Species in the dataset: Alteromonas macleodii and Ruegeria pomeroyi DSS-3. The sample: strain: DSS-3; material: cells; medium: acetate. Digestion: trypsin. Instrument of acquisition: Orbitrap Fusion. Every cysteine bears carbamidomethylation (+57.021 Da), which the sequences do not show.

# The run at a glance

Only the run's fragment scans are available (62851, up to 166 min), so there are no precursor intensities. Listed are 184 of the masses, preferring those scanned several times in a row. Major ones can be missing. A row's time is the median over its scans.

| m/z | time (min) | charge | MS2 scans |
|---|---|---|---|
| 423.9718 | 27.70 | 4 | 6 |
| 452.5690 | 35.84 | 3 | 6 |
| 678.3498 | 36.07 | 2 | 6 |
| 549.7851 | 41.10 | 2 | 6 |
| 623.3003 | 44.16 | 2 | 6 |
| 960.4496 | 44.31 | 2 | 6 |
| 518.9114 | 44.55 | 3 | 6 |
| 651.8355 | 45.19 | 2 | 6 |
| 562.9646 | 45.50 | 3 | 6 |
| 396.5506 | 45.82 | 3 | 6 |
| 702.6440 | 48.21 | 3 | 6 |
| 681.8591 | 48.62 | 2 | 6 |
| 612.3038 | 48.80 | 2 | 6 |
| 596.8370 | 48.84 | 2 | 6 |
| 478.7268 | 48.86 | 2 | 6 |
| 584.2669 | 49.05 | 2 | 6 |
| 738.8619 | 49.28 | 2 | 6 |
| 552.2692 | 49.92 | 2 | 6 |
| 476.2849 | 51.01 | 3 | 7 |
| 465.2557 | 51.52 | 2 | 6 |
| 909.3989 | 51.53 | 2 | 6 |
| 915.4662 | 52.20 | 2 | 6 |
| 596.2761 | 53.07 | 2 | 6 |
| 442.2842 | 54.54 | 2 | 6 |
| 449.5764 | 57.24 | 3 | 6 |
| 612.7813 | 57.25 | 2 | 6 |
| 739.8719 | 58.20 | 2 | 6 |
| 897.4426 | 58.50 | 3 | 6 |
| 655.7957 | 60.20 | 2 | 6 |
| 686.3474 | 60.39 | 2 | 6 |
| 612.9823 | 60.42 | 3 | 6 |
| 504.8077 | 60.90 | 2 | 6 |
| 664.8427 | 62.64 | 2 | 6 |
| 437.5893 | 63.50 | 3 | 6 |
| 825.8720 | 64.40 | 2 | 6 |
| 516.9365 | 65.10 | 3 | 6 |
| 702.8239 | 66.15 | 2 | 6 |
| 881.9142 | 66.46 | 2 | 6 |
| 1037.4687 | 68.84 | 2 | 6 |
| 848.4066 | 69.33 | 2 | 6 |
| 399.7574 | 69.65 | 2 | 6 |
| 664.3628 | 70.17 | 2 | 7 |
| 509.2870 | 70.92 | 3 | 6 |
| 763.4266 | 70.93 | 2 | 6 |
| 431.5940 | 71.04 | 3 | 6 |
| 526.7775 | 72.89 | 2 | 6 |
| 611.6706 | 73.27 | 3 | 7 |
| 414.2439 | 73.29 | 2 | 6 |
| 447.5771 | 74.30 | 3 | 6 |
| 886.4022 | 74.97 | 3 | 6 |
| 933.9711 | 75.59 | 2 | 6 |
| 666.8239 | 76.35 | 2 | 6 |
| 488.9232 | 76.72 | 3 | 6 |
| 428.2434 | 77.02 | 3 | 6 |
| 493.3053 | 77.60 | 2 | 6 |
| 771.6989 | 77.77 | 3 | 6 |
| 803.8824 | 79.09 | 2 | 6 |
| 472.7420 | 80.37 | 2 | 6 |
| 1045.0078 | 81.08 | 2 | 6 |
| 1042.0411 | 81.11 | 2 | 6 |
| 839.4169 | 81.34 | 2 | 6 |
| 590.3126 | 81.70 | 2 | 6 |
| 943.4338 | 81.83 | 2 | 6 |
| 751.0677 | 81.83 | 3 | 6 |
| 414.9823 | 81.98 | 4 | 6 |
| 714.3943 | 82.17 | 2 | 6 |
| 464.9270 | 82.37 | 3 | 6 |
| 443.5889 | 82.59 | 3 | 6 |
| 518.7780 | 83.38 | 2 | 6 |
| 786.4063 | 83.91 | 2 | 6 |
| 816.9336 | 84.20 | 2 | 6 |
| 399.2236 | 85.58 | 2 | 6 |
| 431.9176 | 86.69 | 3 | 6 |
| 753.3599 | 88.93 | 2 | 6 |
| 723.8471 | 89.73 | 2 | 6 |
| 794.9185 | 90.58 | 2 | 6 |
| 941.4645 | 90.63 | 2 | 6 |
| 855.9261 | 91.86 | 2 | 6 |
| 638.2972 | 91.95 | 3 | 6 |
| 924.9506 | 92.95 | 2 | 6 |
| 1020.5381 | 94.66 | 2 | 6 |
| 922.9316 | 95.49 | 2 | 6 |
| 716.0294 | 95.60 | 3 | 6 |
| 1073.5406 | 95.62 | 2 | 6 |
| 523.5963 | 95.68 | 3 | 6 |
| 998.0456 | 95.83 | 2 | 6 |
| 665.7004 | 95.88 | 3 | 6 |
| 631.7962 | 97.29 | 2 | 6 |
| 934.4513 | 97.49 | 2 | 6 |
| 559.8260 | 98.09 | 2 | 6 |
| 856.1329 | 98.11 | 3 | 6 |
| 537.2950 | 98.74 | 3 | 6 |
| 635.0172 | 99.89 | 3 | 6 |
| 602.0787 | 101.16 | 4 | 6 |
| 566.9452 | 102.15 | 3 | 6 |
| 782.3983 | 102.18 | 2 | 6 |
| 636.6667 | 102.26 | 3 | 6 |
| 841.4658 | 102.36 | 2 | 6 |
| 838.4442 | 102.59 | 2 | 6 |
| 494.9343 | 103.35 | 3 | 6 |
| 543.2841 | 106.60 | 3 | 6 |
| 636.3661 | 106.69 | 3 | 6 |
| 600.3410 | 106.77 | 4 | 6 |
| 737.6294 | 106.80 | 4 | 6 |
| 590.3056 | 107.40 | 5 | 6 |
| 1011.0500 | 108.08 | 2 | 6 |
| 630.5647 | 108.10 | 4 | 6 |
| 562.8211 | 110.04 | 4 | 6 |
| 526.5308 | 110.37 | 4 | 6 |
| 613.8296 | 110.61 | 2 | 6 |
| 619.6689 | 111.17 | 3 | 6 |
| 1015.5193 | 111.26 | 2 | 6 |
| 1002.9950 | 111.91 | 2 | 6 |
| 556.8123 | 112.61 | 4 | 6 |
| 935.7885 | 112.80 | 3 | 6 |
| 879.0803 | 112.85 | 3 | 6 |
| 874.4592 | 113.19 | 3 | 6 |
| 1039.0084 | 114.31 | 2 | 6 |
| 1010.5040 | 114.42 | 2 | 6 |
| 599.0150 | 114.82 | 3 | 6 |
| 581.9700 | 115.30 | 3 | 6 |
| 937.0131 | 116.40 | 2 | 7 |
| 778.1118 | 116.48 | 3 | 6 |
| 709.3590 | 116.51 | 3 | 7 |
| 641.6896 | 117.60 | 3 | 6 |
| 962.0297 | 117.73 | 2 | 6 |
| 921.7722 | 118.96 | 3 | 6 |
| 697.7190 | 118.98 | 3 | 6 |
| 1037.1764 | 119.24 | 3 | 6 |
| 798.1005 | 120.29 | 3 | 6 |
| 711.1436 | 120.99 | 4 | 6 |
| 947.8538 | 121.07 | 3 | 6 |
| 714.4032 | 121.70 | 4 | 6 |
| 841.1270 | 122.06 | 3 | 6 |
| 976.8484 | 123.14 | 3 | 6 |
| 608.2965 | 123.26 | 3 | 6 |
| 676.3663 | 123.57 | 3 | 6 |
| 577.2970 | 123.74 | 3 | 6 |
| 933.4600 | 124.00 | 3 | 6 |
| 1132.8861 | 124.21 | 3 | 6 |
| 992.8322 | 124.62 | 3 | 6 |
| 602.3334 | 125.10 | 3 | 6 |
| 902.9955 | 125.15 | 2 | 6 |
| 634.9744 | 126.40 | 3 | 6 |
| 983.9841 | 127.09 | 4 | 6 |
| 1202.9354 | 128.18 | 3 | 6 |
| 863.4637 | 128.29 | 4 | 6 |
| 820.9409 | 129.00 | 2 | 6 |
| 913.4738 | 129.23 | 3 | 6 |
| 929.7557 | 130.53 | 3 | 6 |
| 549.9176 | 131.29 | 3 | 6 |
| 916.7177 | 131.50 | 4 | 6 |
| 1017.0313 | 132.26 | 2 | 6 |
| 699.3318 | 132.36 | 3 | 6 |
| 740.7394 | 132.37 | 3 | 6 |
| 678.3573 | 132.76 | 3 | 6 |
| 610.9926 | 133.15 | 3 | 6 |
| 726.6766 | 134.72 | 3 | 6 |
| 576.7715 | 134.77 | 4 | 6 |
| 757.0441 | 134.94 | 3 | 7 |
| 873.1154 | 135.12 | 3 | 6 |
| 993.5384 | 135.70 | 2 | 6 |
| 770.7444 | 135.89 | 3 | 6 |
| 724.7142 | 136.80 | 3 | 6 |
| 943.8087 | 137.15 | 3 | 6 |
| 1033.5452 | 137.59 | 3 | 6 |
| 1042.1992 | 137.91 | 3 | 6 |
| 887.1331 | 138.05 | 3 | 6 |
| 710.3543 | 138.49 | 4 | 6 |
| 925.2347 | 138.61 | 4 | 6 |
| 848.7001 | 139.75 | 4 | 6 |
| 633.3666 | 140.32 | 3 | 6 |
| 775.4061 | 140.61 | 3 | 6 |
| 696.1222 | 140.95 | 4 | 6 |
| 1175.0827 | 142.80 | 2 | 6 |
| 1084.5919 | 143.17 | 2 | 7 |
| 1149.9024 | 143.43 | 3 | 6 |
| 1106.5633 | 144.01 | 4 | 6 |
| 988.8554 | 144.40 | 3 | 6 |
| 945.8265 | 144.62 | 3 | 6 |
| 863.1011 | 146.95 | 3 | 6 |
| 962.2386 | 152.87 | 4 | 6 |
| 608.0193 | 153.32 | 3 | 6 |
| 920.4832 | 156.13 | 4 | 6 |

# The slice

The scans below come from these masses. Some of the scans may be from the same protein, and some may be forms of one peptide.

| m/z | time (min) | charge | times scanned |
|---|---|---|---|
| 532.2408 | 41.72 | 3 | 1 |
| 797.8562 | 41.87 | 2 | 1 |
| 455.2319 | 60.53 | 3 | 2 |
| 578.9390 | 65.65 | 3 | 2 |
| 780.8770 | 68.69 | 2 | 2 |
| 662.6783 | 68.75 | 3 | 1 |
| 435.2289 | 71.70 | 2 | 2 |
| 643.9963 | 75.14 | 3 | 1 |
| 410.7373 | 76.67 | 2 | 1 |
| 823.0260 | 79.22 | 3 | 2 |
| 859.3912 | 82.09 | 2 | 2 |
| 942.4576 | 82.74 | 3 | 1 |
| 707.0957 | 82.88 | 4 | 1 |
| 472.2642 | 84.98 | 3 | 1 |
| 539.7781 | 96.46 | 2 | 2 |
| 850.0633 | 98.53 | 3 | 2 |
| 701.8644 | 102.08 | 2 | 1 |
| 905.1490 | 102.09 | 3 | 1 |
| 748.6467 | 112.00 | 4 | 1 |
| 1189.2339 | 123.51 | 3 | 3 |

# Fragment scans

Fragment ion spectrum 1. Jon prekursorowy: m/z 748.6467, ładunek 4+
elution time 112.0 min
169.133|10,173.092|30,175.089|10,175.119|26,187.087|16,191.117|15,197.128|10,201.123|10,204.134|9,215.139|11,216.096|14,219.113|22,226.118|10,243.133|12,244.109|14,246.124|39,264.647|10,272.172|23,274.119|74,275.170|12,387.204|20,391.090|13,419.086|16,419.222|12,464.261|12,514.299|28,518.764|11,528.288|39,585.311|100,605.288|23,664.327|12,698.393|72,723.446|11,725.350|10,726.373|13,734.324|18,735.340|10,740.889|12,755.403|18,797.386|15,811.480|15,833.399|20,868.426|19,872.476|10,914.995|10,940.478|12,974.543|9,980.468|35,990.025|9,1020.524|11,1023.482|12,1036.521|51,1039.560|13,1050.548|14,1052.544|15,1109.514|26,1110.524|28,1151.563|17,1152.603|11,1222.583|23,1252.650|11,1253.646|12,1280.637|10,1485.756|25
Sequence: no reliable match
Several fragments fit a peptide of similar m/z: TAQGAGSDLIVVGAHKPDLADYLLGPNAAR/4 at m/z 748.40, with b2 173.09, y1 175.12, y5 528.29, y6 585.31, y7 698.39, y8 811.48, y9 974.54

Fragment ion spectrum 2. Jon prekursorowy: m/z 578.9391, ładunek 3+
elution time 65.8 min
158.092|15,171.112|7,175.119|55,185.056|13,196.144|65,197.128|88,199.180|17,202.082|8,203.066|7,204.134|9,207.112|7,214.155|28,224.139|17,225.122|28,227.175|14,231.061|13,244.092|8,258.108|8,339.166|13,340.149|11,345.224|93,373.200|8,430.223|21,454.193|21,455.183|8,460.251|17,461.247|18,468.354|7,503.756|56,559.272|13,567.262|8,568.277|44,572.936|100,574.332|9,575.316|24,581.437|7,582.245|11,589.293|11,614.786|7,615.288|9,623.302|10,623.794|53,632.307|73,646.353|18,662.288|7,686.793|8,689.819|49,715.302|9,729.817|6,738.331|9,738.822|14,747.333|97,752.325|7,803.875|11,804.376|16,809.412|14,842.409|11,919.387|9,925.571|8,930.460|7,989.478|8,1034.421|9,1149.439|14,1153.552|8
Sequence: QLDDQEFNREDGLR - confident
Peaks accounted for:
ion	m/z
precursor-H2O+++	572.94
y12++	747.33
y3	345.22
y10++	632.31
y8++	503.76
y1	175.12
y10-NH3++	623.79
y11++	689.82
y9++	568.28
a2	214.16
b2-NH3	225.12
b4-H2O	454.19
y7++	430.22
b2-H2O	224.14
y4	460.25
y13++ M+1	804.38
y1-NH3	158.09
y12-NH3++	738.82
b3-H2O	339.17
y9-H2O++	559.27
int DD	231.06
y13++	803.88
y5	589.29
b3-NH3	340.15
b5-H2O	582.25
y7-NH3	842.41
y10-H2O++	623.30
y12-H2O++	738.33
b12-H2O++	715.30
int QE	258.11
y6++	373.20
b11-H2O++	686.79
y8-NH3	989.48
int DQ	244.09
int GL	171.11
int DD-CO	203.07

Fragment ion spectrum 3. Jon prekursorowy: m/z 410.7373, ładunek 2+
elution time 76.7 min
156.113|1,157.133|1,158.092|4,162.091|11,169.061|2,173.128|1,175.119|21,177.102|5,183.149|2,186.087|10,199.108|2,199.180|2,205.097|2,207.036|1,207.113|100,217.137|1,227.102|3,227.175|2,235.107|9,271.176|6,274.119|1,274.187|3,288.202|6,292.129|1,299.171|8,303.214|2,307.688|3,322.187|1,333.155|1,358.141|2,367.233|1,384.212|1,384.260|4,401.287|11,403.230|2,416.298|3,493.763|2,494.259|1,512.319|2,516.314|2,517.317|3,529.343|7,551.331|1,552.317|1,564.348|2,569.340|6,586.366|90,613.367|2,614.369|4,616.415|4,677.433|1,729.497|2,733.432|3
Sequence: SFGQLLR - confident
Peaks accounted for:
ion	m/z
a2	207.11
y5	586.37
y1	175.12
y3	401.29
int GQ	186.09
b2	235.11
int GQL	299.17
y4	529.34
y5-NH3	569.34
y2-NH3	271.18
y2	288.20
int FG-CO	177.10
y1-NH3	158.09
y3-NH3	384.26
y6	733.43
y4-NH3	512.32
int LL-CO	199.18
int FG	205.10
int LL	227.18
b3-H2O	274.12
b3	292.13
int FGQ	333.16

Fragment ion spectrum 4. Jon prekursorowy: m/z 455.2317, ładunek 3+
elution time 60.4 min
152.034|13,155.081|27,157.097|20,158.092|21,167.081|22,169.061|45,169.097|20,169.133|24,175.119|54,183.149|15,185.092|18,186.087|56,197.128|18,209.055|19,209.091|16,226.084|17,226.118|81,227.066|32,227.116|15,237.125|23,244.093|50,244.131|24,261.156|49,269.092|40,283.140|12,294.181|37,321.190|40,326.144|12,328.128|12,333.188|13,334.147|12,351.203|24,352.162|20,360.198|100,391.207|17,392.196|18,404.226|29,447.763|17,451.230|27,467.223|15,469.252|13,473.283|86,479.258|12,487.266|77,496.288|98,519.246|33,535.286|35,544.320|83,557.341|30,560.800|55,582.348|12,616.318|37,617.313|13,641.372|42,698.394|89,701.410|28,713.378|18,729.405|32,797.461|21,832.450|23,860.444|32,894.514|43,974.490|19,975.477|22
Sequence: DQFSRPQLMNK - fairly confident
Peaks accounted for:
ion	m/z
y8++	487.27
y9++	560.80
b2	244.09
y2	261.16
y5-NH3	616.32
b2-NH3	227.07
y2-NH3	244.13
y3	392.20
b2-H2O	226.08
Probable co-eluting peptide: ANPSPPVGPALGQR/3 at m/z 454.25, with y1 175.12, b2 186.09, b3 283.14, y3 360.20, b5 467.22, y4 473.28, y5 544.32, y6 641.37, y7 698.39, y8 797.46, y9 894.51

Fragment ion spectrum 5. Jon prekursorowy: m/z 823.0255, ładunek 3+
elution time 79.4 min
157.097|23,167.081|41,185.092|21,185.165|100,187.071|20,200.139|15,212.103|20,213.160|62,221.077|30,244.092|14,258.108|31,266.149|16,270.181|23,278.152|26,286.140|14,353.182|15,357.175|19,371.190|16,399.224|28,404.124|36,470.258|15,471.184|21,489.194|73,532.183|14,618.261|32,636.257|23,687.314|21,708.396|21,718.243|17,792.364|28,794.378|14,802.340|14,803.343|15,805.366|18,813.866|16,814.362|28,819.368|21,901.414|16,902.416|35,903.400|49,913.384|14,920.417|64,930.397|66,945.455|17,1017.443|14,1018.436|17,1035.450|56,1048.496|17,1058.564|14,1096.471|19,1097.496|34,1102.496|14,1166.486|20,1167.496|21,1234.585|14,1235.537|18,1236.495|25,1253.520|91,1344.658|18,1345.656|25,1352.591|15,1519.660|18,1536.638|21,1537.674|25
Sequence: no reliable match
Several fragments fit a peptide of similar m/z: IVGEAGCDQPSVSMDQRFPNGSD/3 at m/z 822.69, with b2 213.16, y2 221.08, b3 270.18, b4 399.22, b5 470.26, y5 489.19, b7 687.31, y7 792.36, b8 802.34, y8 920.42, b9 930.40, y9 1035.45, y10 1166.49, y11 1253.52, y12 1352.59

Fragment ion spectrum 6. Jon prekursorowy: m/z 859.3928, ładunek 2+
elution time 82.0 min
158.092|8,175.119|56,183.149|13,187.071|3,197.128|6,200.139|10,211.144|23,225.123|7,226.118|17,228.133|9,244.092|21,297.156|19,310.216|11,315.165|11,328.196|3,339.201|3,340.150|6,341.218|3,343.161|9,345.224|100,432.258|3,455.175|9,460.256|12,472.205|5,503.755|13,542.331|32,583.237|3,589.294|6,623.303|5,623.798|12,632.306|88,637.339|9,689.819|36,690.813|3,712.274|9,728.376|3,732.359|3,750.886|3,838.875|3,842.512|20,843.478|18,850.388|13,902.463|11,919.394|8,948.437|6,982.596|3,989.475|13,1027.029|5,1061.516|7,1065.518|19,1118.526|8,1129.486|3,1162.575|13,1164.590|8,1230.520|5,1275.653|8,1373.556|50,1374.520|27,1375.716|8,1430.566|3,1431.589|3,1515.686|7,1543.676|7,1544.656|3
Against scan 2, the neutral mass is about 17.02 Da lighter. The peaks in common include scan 2's y1, y3, y4, y5, y8++, y10++ and y11++.
Sequence: [Gln->pyro-Glu]-QLDDQEFNREDGLR - confident
Peaks accounted for:
ion	m/z
y3	345.22
y10++	632.31
y1	175.12
b11	1373.56
y11++	689.82
int DQ	244.09
y8++	503.76
y8-NH3	989.48
precursor-H2O++	850.39
y4	460.26
y10-NH3++	623.80
b6	712.27
b4	455.18
y1-NH3	158.09
y9-NH3	1118.53
b2	225.12
b13	1543.68
a2	197.13
y5	589.29
b3	340.15
y10-H2O++	623.30
int LDDQ	472.21
y6-NH3	728.38
b9	1129.49
b12	1430.57
b5	583.24
y3-NH3	328.20

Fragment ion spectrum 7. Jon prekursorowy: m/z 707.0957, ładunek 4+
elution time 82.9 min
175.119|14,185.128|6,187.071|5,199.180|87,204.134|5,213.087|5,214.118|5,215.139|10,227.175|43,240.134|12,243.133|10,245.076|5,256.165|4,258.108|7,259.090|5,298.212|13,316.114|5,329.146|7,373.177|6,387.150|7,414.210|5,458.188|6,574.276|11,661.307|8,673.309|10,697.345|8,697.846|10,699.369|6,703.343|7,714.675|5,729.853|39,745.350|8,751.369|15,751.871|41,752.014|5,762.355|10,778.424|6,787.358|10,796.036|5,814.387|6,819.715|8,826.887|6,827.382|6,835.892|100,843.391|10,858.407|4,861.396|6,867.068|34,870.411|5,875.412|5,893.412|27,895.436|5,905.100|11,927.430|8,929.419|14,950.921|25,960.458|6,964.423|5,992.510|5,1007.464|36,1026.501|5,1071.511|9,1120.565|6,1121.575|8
Sequence: LLAAADEKLDDPDLSSTRETYSQMR - confident
Peaks accounted for:
ion	m/z
y14++	835.89
a2	199.18
b2	227.18
y12++	729.85
y17++	1007.46
y23+++	867.07
y15++	893.41
y16++	950.92
y1	175.12
b3	298.21
y22+++	843.39
y11++	673.31
y13++	787.36
y21+++	819.72
int AAAD	329.15
int AADE	387.15
int AAD	258.11
y14-NH3++	827.38
int LA	185.13
y14-H2O++	826.89
int DP	213.09
y20+++	796.04
int ADE	316.11
int DE	245.08
int AAA	214.12
y18+++	714.68
int AD	187.07
int LAA	256.17

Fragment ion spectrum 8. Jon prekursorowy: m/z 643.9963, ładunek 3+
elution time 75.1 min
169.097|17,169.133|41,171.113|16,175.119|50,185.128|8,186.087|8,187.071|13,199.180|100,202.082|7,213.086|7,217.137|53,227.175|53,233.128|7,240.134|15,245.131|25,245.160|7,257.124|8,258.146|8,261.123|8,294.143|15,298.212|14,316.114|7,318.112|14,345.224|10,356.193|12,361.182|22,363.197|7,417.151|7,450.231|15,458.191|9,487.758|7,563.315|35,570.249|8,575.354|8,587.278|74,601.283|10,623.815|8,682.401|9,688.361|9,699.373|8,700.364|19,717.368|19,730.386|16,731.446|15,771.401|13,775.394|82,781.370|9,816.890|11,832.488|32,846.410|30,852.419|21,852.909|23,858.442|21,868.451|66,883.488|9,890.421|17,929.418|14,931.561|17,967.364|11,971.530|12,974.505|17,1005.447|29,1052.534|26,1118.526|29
Relative to scan 7, this peptide measures about 895.39 Da lighter. The peaks in common include scan 7's b2, b3 and y1.
Sequence: LLAAADEKLDDPDLSSTR - confident
Peaks accounted for:
ion	m/z
a2	199.18
y7	775.39
b2	227.18
y1	175.12
y5	563.32
y9	1005.45
y10	1118.53
y8	890.42
y4	450.23
b3	298.21
y15++	816.89
int PDLSST	601.28
y14++	781.37
y11++	623.82
y3	363.20
int ADE	316.11

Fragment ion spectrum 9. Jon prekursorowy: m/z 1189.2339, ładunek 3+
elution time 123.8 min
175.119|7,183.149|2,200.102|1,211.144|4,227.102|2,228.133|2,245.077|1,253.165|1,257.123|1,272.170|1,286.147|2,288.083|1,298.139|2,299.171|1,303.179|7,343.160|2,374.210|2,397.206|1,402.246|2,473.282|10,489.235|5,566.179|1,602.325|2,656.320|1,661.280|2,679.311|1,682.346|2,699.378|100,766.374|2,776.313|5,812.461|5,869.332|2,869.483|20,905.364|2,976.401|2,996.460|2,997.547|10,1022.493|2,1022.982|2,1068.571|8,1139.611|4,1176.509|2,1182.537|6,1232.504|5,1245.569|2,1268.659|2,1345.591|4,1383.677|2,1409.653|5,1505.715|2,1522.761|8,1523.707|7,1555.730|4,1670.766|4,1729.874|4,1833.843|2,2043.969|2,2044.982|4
Sequence: LFGPSTYTEADLNLPLYDGDDEAAQGIPEAVQR - confident
Peaks accounted for:
ion	m/z
y6	699.38
y8	869.48
y4	473.28
y9	997.55
b14	1522.76
y10	1068.57
y1	175.12
y2	303.18
y28-H2O++	1523.71
b11	1182.54
int PLYD	489.24
y7	812.46
b13	1409.65
y15	1555.73
int LP	211.14
y16	1670.77
y11	1139.61
y19 M+1	2044.98
y19	2043.97
y13	1383.68
int PLYDGD	661.28
int PEA	298.14
int LP-CO	183.15
y12	1268.66
y17	1833.84
b14-NH3	1505.72
y5	602.33
b9	996.46
y6-NH3	682.35
int PLY	374.21
int DLN	343.16
y3	402.25
y19++	1022.49
int LN	228.13
int PE	227.10
y2-NH3	286.15
b7	766.37
int AQ	200.10
int DE	245.08
int GIPE	397.21
int QGI	299.17
int DGD	288.08
int AQG	257.12

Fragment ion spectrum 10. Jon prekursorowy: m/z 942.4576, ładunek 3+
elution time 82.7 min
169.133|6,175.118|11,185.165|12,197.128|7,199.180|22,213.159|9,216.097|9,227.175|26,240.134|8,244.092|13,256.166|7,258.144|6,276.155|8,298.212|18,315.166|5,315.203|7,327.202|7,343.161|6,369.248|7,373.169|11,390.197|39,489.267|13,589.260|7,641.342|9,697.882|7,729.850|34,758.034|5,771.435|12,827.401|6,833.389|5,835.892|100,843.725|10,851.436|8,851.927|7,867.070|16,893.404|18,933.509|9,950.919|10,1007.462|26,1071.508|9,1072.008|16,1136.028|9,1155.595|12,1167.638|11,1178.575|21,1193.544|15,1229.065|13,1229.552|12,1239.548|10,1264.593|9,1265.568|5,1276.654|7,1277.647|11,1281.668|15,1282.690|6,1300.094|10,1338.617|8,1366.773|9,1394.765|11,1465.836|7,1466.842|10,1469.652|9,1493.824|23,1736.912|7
Same neutral mass as scan 7, at another charge and at about the same time. Shared peaks include scan 7's b3, y1, y12++, y14++, y15++, y16++, y17++ and y23+++.
Sequence: LLAAADEKLDDPDLSSTRETYSQMR - confident
Peaks accounted for:
ion	m/z
y14++	835.89
y12++	729.85
b2	227.18
y17++	1007.46
a2	199.18
b3	298.21
y15++	893.40
y18++ M+1	1072.01
y23+++	867.07
y20++	1193.54
y21++	1229.07
b11	1155.60
int DEK	373.17
y1	175.12
y23++	1300.09
y16++	950.92
int SQ	216.10
y19++	1136.03
y18++	1071.51
int EK-H2O	240.13
b4	369.25
int LAA	256.17
int LAAA	327.20
int EK	258.14
Probable co-eluting peptide: LVSSEVRPAVENLVNEK/2 at m/z 942.02, with b2 213.16, y2 276.16, y3 390.20, y4 489.27, b7 771.44, b11 1167.64, b12 1281.67, b13 1394.77, b14 1493.82, b16 1736.91

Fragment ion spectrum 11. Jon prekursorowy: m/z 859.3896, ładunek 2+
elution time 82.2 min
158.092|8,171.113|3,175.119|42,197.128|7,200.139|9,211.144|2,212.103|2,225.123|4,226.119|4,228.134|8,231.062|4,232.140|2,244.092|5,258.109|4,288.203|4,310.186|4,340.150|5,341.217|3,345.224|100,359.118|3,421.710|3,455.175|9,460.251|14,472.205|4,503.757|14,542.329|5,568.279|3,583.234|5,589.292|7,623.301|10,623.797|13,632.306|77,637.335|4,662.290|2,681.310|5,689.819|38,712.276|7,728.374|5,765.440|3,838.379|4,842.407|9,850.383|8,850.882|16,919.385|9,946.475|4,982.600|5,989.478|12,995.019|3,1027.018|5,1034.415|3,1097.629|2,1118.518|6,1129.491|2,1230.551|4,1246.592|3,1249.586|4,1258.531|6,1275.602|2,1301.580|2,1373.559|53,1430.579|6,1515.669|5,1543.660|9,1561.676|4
Same precursor as scan 6 and at about the same time. The peaks in common include scan 6's b13, y1, y3, y4, y5, y8++, y10++ and y11++.
Sequence: [Gln->pyro-Glu]-QLDDQEFNREDGLR - confident
Peaks accounted for:
ion	m/z
y3	345.22
y10++	632.31
b11	1373.56
y1	175.12
y11++	689.82
precursor-NH3++	850.88
y8++	503.76
y4	460.25
y10-NH3++	623.80
y8-NH3	989.48
y10-H2O++	623.30
y7-NH3	842.41
b4	455.18
b13	1543.66
precursor-H2O++	850.38
y1-NH3	158.09
b6	712.28
a2	197.13
y5	589.29
b10	1258.53
y9-NH3	1118.52
b12	1430.58
int DQ	244.09
a13	1515.67
b3	340.15
y11-NH3++	681.31
b5	583.23
int LDDQ	472.21
int QE	258.11
y2	288.20
b2	225.12
int DD	231.06
y9++	568.28
y7-NH3++	421.71
int GL	171.11
int DDQ	359.12
b9	1129.49

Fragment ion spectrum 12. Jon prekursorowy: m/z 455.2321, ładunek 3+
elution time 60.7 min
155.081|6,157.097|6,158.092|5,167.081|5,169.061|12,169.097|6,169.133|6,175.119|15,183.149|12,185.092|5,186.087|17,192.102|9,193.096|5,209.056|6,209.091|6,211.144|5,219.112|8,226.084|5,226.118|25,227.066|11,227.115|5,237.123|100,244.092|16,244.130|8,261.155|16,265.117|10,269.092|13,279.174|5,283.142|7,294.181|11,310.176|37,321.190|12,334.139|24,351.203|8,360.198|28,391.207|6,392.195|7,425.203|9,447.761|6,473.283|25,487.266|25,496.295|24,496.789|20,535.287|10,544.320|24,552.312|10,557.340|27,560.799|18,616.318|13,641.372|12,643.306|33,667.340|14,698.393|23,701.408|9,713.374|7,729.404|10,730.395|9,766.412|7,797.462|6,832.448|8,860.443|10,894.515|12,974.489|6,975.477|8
The same precursor as scan 4 and at about the same time. Recurring here: that scan's b2, y2, y3, y8++ and y9++.
Sequence: DQFSRPQLMNK - confident
Peaks accounted for:
ion	m/z
y8++	487.27
y9++	560.80
b2	244.09
y2	261.16
y5-NH3	616.32
b2-NH3	227.07
y6	730.40
y2-NH3	244.13
y3	392.20
b2-H2O	226.08
Probable co-eluting peptide: ANPSPPVGPALGQR/3 at m/z 454.25, with y1 175.12, b2 186.09, y3 360.20, y4 473.28, y5 544.32, y6 641.37, y7 698.39, y8 797.46, y9 894.52

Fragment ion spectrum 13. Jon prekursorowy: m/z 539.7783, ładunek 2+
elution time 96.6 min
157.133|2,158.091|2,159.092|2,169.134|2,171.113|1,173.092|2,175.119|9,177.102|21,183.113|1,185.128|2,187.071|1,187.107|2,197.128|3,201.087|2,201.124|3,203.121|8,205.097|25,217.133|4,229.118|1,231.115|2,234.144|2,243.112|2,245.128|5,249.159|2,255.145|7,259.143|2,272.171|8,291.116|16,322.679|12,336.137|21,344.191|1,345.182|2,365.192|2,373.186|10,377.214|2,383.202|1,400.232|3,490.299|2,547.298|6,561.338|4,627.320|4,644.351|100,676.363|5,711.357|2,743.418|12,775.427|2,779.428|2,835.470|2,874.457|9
Sequence: GFMVPFQPR - confident
Peaks accounted for:
ion	m/z
y5	644.35
b2	205.10
a2	177.10
b3	336.14
y6	743.42
y5++	322.68
int PFQ	373.19
y7	874.46
y1	175.12
int MV-CO	203.12
y2	272.17
y2-NH3	255.15
y4	547.30
int PF	245.13
y5-NH3	627.32
int PF-CO	217.13
int VP	197.13
y3	400.23
int MV	231.12
y1-NH3	158.09
int VP-CO	169.13
y3-NH3	383.20

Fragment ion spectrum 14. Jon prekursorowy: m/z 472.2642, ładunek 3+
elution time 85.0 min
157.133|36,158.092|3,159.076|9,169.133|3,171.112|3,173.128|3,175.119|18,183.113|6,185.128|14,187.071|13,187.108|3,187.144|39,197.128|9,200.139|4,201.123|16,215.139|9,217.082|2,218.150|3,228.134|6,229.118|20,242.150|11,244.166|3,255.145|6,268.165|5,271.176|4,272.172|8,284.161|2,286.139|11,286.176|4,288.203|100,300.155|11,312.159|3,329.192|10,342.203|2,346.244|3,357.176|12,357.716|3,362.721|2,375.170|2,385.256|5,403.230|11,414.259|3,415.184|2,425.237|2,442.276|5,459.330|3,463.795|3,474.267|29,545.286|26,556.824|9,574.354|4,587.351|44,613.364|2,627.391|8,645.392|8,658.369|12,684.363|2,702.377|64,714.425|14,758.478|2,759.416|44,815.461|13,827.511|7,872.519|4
Sequence: unknown
Several fragments fit a peptide of similar m/z: GALDLADIR/2 at m/z 472.26, with y1 175.12, b3 242.15, y2 288.20, b4 357.18, y3 403.23, y4 474.27, y5 587.35, y6 702.38, y7 815.46

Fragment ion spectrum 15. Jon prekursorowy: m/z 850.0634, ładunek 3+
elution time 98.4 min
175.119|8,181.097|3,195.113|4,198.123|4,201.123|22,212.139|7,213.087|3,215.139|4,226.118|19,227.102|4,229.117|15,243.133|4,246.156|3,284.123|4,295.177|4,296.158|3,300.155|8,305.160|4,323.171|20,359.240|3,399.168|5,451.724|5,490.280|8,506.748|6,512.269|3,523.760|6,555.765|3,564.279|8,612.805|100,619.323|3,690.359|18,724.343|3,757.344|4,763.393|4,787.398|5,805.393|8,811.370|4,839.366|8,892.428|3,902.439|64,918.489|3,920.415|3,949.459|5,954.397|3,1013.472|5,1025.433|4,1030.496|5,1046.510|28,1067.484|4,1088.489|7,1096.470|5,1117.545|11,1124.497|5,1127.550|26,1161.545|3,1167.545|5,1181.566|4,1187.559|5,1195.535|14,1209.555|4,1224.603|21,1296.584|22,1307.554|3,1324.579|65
Sequence: DLAADDRYFGAEPPQPDAEMLAR - confident
Peaks accounted for:
ion	m/z
y11++	612.81
b12	1324.58
y8	902.44
y10	1127.55
a2	201.12
a12	1296.58
y11	1224.60
int PPQ	323.17
int PQ	226.12
y6	690.36
b2	229.12
b11	1195.54
y10++	564.28
y1	175.12
b3	300.16
y7	805.39
y4	490.28
y9-H2O++	506.75
y9	1030.50
b10	1124.50
a11	1167.55
y9-NH3	1013.47
y8++	451.72
int PP	195.11
int PDA	284.12
int PQ-CO	198.12
b9	1067.48
b7	757.34
int EP	227.10
y2	246.16
int PD	213.09
y10-NH3++	555.77
b8	920.42
b12-NH3	1307.55
y3	359.24
y5	619.32
Probable co-eluting peptide: IYQAETVLPTMSVAPGESAEVTTR/3 at m/z 850.76, with y7 763.39, b8 918.49, y9 949.46, y10 1046.51, y11 1117.55

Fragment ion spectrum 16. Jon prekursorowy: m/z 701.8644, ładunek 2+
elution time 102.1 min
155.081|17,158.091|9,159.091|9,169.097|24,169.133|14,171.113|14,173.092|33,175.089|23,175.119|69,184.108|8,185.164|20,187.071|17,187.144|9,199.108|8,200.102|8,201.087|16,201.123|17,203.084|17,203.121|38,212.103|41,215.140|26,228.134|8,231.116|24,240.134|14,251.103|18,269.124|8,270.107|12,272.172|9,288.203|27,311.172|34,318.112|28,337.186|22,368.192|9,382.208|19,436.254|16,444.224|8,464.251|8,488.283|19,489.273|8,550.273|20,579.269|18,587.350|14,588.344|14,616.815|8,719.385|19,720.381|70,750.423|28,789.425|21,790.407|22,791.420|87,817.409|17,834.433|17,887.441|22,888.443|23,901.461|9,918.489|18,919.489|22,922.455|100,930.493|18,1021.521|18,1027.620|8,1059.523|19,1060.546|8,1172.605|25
Sequence: LGPNVMAGLGFNGR - confident
Peaks accounted for:
ion	m/z
y9	922.46
y8	791.42
y7	720.38
y1	175.12
int PNV	311.17
y5	550.27
b4	382.21
y10	1021.52
b2	171.11
int GPNV	368.19
y1-NH3	158.09
b5-NH3	464.25
y12++	616.82
int GPN	269.12
int GLG	228.13

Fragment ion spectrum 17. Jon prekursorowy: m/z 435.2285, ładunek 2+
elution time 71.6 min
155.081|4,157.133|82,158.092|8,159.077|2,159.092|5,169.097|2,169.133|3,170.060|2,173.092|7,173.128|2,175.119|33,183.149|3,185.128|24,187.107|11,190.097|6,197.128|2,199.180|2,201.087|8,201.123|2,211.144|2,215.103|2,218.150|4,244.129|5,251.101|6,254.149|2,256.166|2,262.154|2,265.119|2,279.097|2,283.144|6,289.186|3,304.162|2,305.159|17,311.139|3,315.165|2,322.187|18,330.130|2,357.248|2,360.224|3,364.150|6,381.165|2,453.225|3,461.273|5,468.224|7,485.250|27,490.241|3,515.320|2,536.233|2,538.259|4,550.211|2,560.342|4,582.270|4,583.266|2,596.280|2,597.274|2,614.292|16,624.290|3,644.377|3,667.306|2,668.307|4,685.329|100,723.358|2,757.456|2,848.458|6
Sequence: AIAEYFR - confident
Peaks accounted for:
ion	m/z
y5	685.33
a2	157.13
y1	175.12
y3	485.25
b2	185.13
y2	322.19
y2-NH3	305.16
y4	614.29
int AE	201.09
y1-NH3	158.09
int AE-CO	173.09
y3-NH3	468.22
int YF-CO	283.14
int AEY	364.15
y5-NH3	668.31
int YF	311.14
y4-H2O	596.28
b3	256.17

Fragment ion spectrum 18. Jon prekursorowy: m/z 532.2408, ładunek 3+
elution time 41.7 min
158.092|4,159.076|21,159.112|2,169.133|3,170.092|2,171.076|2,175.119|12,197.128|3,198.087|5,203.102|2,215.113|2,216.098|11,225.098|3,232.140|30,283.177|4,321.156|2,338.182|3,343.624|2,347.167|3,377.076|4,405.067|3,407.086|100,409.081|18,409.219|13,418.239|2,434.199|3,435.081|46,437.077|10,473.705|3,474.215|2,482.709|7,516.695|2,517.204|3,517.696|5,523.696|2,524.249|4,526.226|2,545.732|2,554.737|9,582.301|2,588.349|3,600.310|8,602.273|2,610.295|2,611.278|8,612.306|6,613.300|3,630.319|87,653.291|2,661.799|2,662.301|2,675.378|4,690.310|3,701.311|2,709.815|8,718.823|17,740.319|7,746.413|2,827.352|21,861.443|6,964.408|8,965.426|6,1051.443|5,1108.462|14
Sequence: SAGGTLGSHSSEDAYR - confident
Peaks accounted for:
ion	m/z
b2	159.08
y7	827.35
y14++	718.82
y10	1108.46
y3	409.22
y1	175.12
b3	216.10
y10++	554.74
y8	964.41
y11++	611.28
y14-H2O++	709.82
y8++	482.71
y6	740.32
y9	1051.44
b3-H2O	198.09
y4	524.25
y1-NH3	158.09
y13++	690.31
y2	338.18
y8-H2O++	473.71
y9++	526.23
y10-H2O++	545.73
y5	653.29
y11-H2O++	602.27
y12++ M+1	662.30
y12++	661.80
y2-NH3	321.16

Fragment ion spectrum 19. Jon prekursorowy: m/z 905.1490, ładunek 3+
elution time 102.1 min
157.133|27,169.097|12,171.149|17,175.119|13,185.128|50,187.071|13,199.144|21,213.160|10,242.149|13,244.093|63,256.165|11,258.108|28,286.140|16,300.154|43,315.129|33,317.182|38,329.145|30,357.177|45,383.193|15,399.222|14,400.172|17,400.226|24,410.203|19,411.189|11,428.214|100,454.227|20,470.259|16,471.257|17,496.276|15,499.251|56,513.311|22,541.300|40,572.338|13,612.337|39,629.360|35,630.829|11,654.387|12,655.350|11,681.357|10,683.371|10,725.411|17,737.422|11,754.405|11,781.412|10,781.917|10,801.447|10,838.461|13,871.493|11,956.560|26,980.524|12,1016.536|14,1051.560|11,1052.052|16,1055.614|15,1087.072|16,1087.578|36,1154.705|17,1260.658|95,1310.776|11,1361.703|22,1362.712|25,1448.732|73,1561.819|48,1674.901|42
Sequence: LADQIAAADAVIISTPEYNKGPSGALK - confident
Peaks accounted for:
ion	m/z
b4	428.21
y12	1260.66
y14	1448.73
int DQ	244.09
b2	185.13
y15	1561.82
int DQI	357.18
b3	300.15
y16	1674.90
b5	541.30
b6	612.34
y22++ M+1	1087.58
y7	629.36
int ADQ	315.13
int AAAD	329.15
int AAD	258.11
a2	157.13
y13 M+1	1362.71
y13	1361.70
b4-H2O	410.20
y21++ M+1	1052.05
int DAV	286.14
y22++	1087.07
y10-H2O	1016.54
int DAVI	399.22
int QI	242.15
int AD	187.07
y6	572.34
y19++	980.52
y12++	630.83
y21++	1051.56
b4-NH3	411.19
y9	871.49
b8	754.41
int IAA	256.17
y15++ M+1	781.92
y13++	681.36
b7	683.37
int VI	213.16
y15++	781.41

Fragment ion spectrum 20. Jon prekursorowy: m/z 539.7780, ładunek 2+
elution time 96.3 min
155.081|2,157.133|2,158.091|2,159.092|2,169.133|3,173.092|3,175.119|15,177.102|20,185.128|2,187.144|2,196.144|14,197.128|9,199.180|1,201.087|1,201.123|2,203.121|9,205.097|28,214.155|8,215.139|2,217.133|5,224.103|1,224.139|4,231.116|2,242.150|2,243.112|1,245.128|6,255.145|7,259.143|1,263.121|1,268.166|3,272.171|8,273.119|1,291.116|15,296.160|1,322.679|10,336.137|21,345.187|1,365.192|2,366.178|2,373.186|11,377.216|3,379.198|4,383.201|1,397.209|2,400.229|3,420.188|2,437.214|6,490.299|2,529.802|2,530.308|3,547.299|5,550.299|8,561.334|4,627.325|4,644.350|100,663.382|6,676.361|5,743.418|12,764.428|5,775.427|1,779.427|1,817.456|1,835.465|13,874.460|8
The same precursor as scan 13 and at about the same time. Shared peaks include scan 13's y1, y2, y3, y4, y5, y5++, y6 and y7.
Sequence: GFMVPFQPR - confident
Peaks accounted for:
ion	m/z
y5	644.35
b2	205.10
b3	336.14
a2	177.10
y1	175.12
y6	743.42
int PFQ	373.19
y5++	322.68
int MV-CO	203.12
int VP	197.13
y7	874.46
y2	272.17
y2-NH3	255.15
int PF	245.13
y4	547.30
int PF-CO	217.13
y5-NH3	627.33
int VP-CO	169.13
y3	400.23
y1-NH3	158.09
int MV	231.12
y3-NH3	383.20
Probable co-eluting peptide: QIATLIFDR/2 at m/z 538.81, with b2 242.15, y3 437.21, y4 550.30, y5 663.38, y6 764.43, y7 835.47

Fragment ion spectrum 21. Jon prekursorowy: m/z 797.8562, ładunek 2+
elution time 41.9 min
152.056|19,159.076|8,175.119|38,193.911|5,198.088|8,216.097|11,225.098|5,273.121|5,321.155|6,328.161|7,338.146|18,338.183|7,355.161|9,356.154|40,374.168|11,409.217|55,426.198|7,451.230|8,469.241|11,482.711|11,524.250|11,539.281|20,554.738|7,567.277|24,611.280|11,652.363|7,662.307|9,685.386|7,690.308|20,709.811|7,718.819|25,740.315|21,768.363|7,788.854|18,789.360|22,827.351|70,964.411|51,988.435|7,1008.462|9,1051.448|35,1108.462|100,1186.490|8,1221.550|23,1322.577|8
Same neutral mass as scan 18, in a different charge state and at about the same time. Recurring here: that scan's y8, y8++, y9, y10, y10++, y11++, y13++ and y14++.
Sequence: SAGGTLGSHSSEDAYR - confident
Peaks accounted for:
ion	m/z
y10	1108.46
y7	827.35
y3	409.22
y8	964.41
b5-H2O	356.15
y1	175.12
y9	1051.45
y14++	718.82
y11	1221.55
precursor-H2O++ M+1	789.36
y6	740.32
y13++	690.31
precursor-H2O++	788.85
y11++	611.28
b5	374.17
b3	216.10
y4	524.25
b6-H2O	469.24
y8++	482.71
y12	1322.58
b2	159.08
b3-H2O	198.09
b13	1186.49
y10++	554.74
b9	768.36
y14-H2O++	709.81
y2	338.18
y2-NH3	321.16
int SH	225.10
b4	273.12

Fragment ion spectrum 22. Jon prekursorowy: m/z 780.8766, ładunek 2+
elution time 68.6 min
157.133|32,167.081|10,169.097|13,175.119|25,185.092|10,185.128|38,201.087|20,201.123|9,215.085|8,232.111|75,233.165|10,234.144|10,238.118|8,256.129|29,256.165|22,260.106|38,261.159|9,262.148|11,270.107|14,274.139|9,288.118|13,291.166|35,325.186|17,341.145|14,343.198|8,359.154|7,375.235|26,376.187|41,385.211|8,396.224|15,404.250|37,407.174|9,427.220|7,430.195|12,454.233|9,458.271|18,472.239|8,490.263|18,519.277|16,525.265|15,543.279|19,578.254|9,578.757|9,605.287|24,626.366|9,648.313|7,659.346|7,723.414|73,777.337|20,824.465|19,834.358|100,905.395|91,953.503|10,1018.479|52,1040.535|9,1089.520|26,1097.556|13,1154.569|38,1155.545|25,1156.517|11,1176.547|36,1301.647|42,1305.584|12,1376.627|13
Sequence: AIAESALAGGDDDISR - confident
Peaks accounted for:
ion	m/z
y8	834.36
y9	905.40
y10	1018.48
b2	185.13
y12	1176.55
a2	157.13
y11	1089.52
y3	375.24
y1	175.12
y5	605.29
b3	256.17
int AE	201.09
y7	777.34
b6	543.28
y4	490.26
b6-H2O	525.27
int AES-H2O	270.11
y14	1376.63
int AES	288.12
y13	1305.58
y2	262.15
b5-H2O	454.23
int IS	201.12
b4	385.21
b5	472.24
int SALA	343.20
int AESA	359.15

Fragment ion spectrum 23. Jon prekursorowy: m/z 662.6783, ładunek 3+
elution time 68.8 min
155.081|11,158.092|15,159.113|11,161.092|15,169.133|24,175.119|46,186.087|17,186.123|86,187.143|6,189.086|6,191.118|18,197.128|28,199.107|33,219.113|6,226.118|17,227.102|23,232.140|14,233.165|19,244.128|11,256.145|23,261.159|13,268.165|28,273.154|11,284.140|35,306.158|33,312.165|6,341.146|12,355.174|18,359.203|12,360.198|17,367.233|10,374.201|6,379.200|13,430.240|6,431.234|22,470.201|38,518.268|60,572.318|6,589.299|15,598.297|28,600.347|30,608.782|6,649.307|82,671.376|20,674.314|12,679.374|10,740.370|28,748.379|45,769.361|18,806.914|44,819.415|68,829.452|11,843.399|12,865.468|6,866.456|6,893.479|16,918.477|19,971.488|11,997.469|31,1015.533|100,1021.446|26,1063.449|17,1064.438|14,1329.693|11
Sequence: TSGKPWADKPVAVMSAAGGR - confident
Peaks accounted for:
ion	m/z
y11	1015.53
int GK	186.12
y7	649.31
y9	819.42
y6	518.27
y1	175.12
y8	748.38
y16++	806.91
int PWAD	470.20
int PW	284.14
int PVA	268.17
int PWADK	598.30
int PV	197.13
int PV-CO	169.13
int PW-CO	256.15
y5	431.23
y10	918.48
int PWA	355.17
y4	360.20
int AGG	186.09
y1-NH3	158.09
a2	161.09
y2	232.14
b8	843.40
int SGK	273.15
b9	971.49
int DK	244.13
y14	1329.69
int PVAV	367.23
y12++	572.32
b2	189.09
b4	374.20

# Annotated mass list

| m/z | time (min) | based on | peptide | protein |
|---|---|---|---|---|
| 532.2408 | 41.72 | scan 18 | SAGGTLGSHSSEDAYR | Lipoprotein, putative (Q5LTU2) |
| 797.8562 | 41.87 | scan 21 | SAGGTLGSHSSEDAYR | Lipoprotein, putative (Q5LTU2) |
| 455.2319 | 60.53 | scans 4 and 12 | DQFSRPQLMNK | Lipoprotein, putative (Q5LTU2) |
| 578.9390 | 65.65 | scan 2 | QLDDQEFNREDGLR | Lipoprotein, putative (Q5LTU2) |
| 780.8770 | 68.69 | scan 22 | AIAESALAGGDDDISR | Lipoprotein, putative (Q5LTU2) |
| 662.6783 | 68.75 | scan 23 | TSGKPWADKPVAVMSAAGGR | NADPH-dependent FMN reductase domain protein (Q5LMJ0) |
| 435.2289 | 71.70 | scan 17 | AIAEYFR | Lipoprotein, putative (Q5LTU2) |
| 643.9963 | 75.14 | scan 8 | LLAAADEKLDDPDLSSTR | Lipoprotein, putative (Q5LTU2) |
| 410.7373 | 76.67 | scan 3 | SFGQLLR | Lipoprotein, putative (Q5LTU2) |
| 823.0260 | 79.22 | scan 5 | unassigned | - |
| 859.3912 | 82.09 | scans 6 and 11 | [Gln->pyro-Glu]-QLDDQEFNREDGLR | Lipoprotein, putative (Q5LTU2) |
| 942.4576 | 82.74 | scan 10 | LLAAADEKLDDPDLSSTRETYSQMR | Lipoprotein, putative (Q5LTU2) |
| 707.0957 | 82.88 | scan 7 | LLAAADEKLDDPDLSSTRETYSQMR | Lipoprotein, putative (Q5LTU2) |
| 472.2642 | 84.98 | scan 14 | unassigned | - |
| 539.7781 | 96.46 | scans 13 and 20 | GFMVPFQPR | NADPH-dependent FMN reductase domain protein (Q5LMJ0) |
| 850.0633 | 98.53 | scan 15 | DLAADDRYFGAEPPQPDAEMLAR | Lipoprotein, putative (Q5LTU2) |
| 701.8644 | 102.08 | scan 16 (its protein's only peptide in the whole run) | LGPNVMAGLGFNGR | FAD dependent oxidoreductase domain-containing protein (Q5LKJ6) (rests on one peptide) |
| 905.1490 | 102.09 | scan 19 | LADQIAAADAVIISTPEYNKGPSGALK | NADPH-dependent FMN reductase domain protein (Q5LMJ0) |
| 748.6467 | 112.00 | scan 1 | unassigned | - |
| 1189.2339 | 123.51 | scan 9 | LFGPSTYTEADLNLPLYDGDDEAAQGIPEAVQR | NADPH-dependent FMN reductase domain protein (Q5LMJ0) |

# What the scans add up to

- Scans 2, 3, 4, 6, 7, 8, 10, 11, 12, 15, 17, 18, 21 and 22: 9 peptides of Lipoprotein, putative (SPO1320, Q5LTU2). These scans cover residues 31-60, 458-498, 509-524, 626-636 and 639-659 of its 687 residues.
- Scans 9, 13, 19, 20 and 23: 4 peptides of NADPH-dependent FMN reductase domain protein (SPO3573, Q5LMJ0). These scans cover residues 29-88, 97-116 and 128-136 of its 180 residues.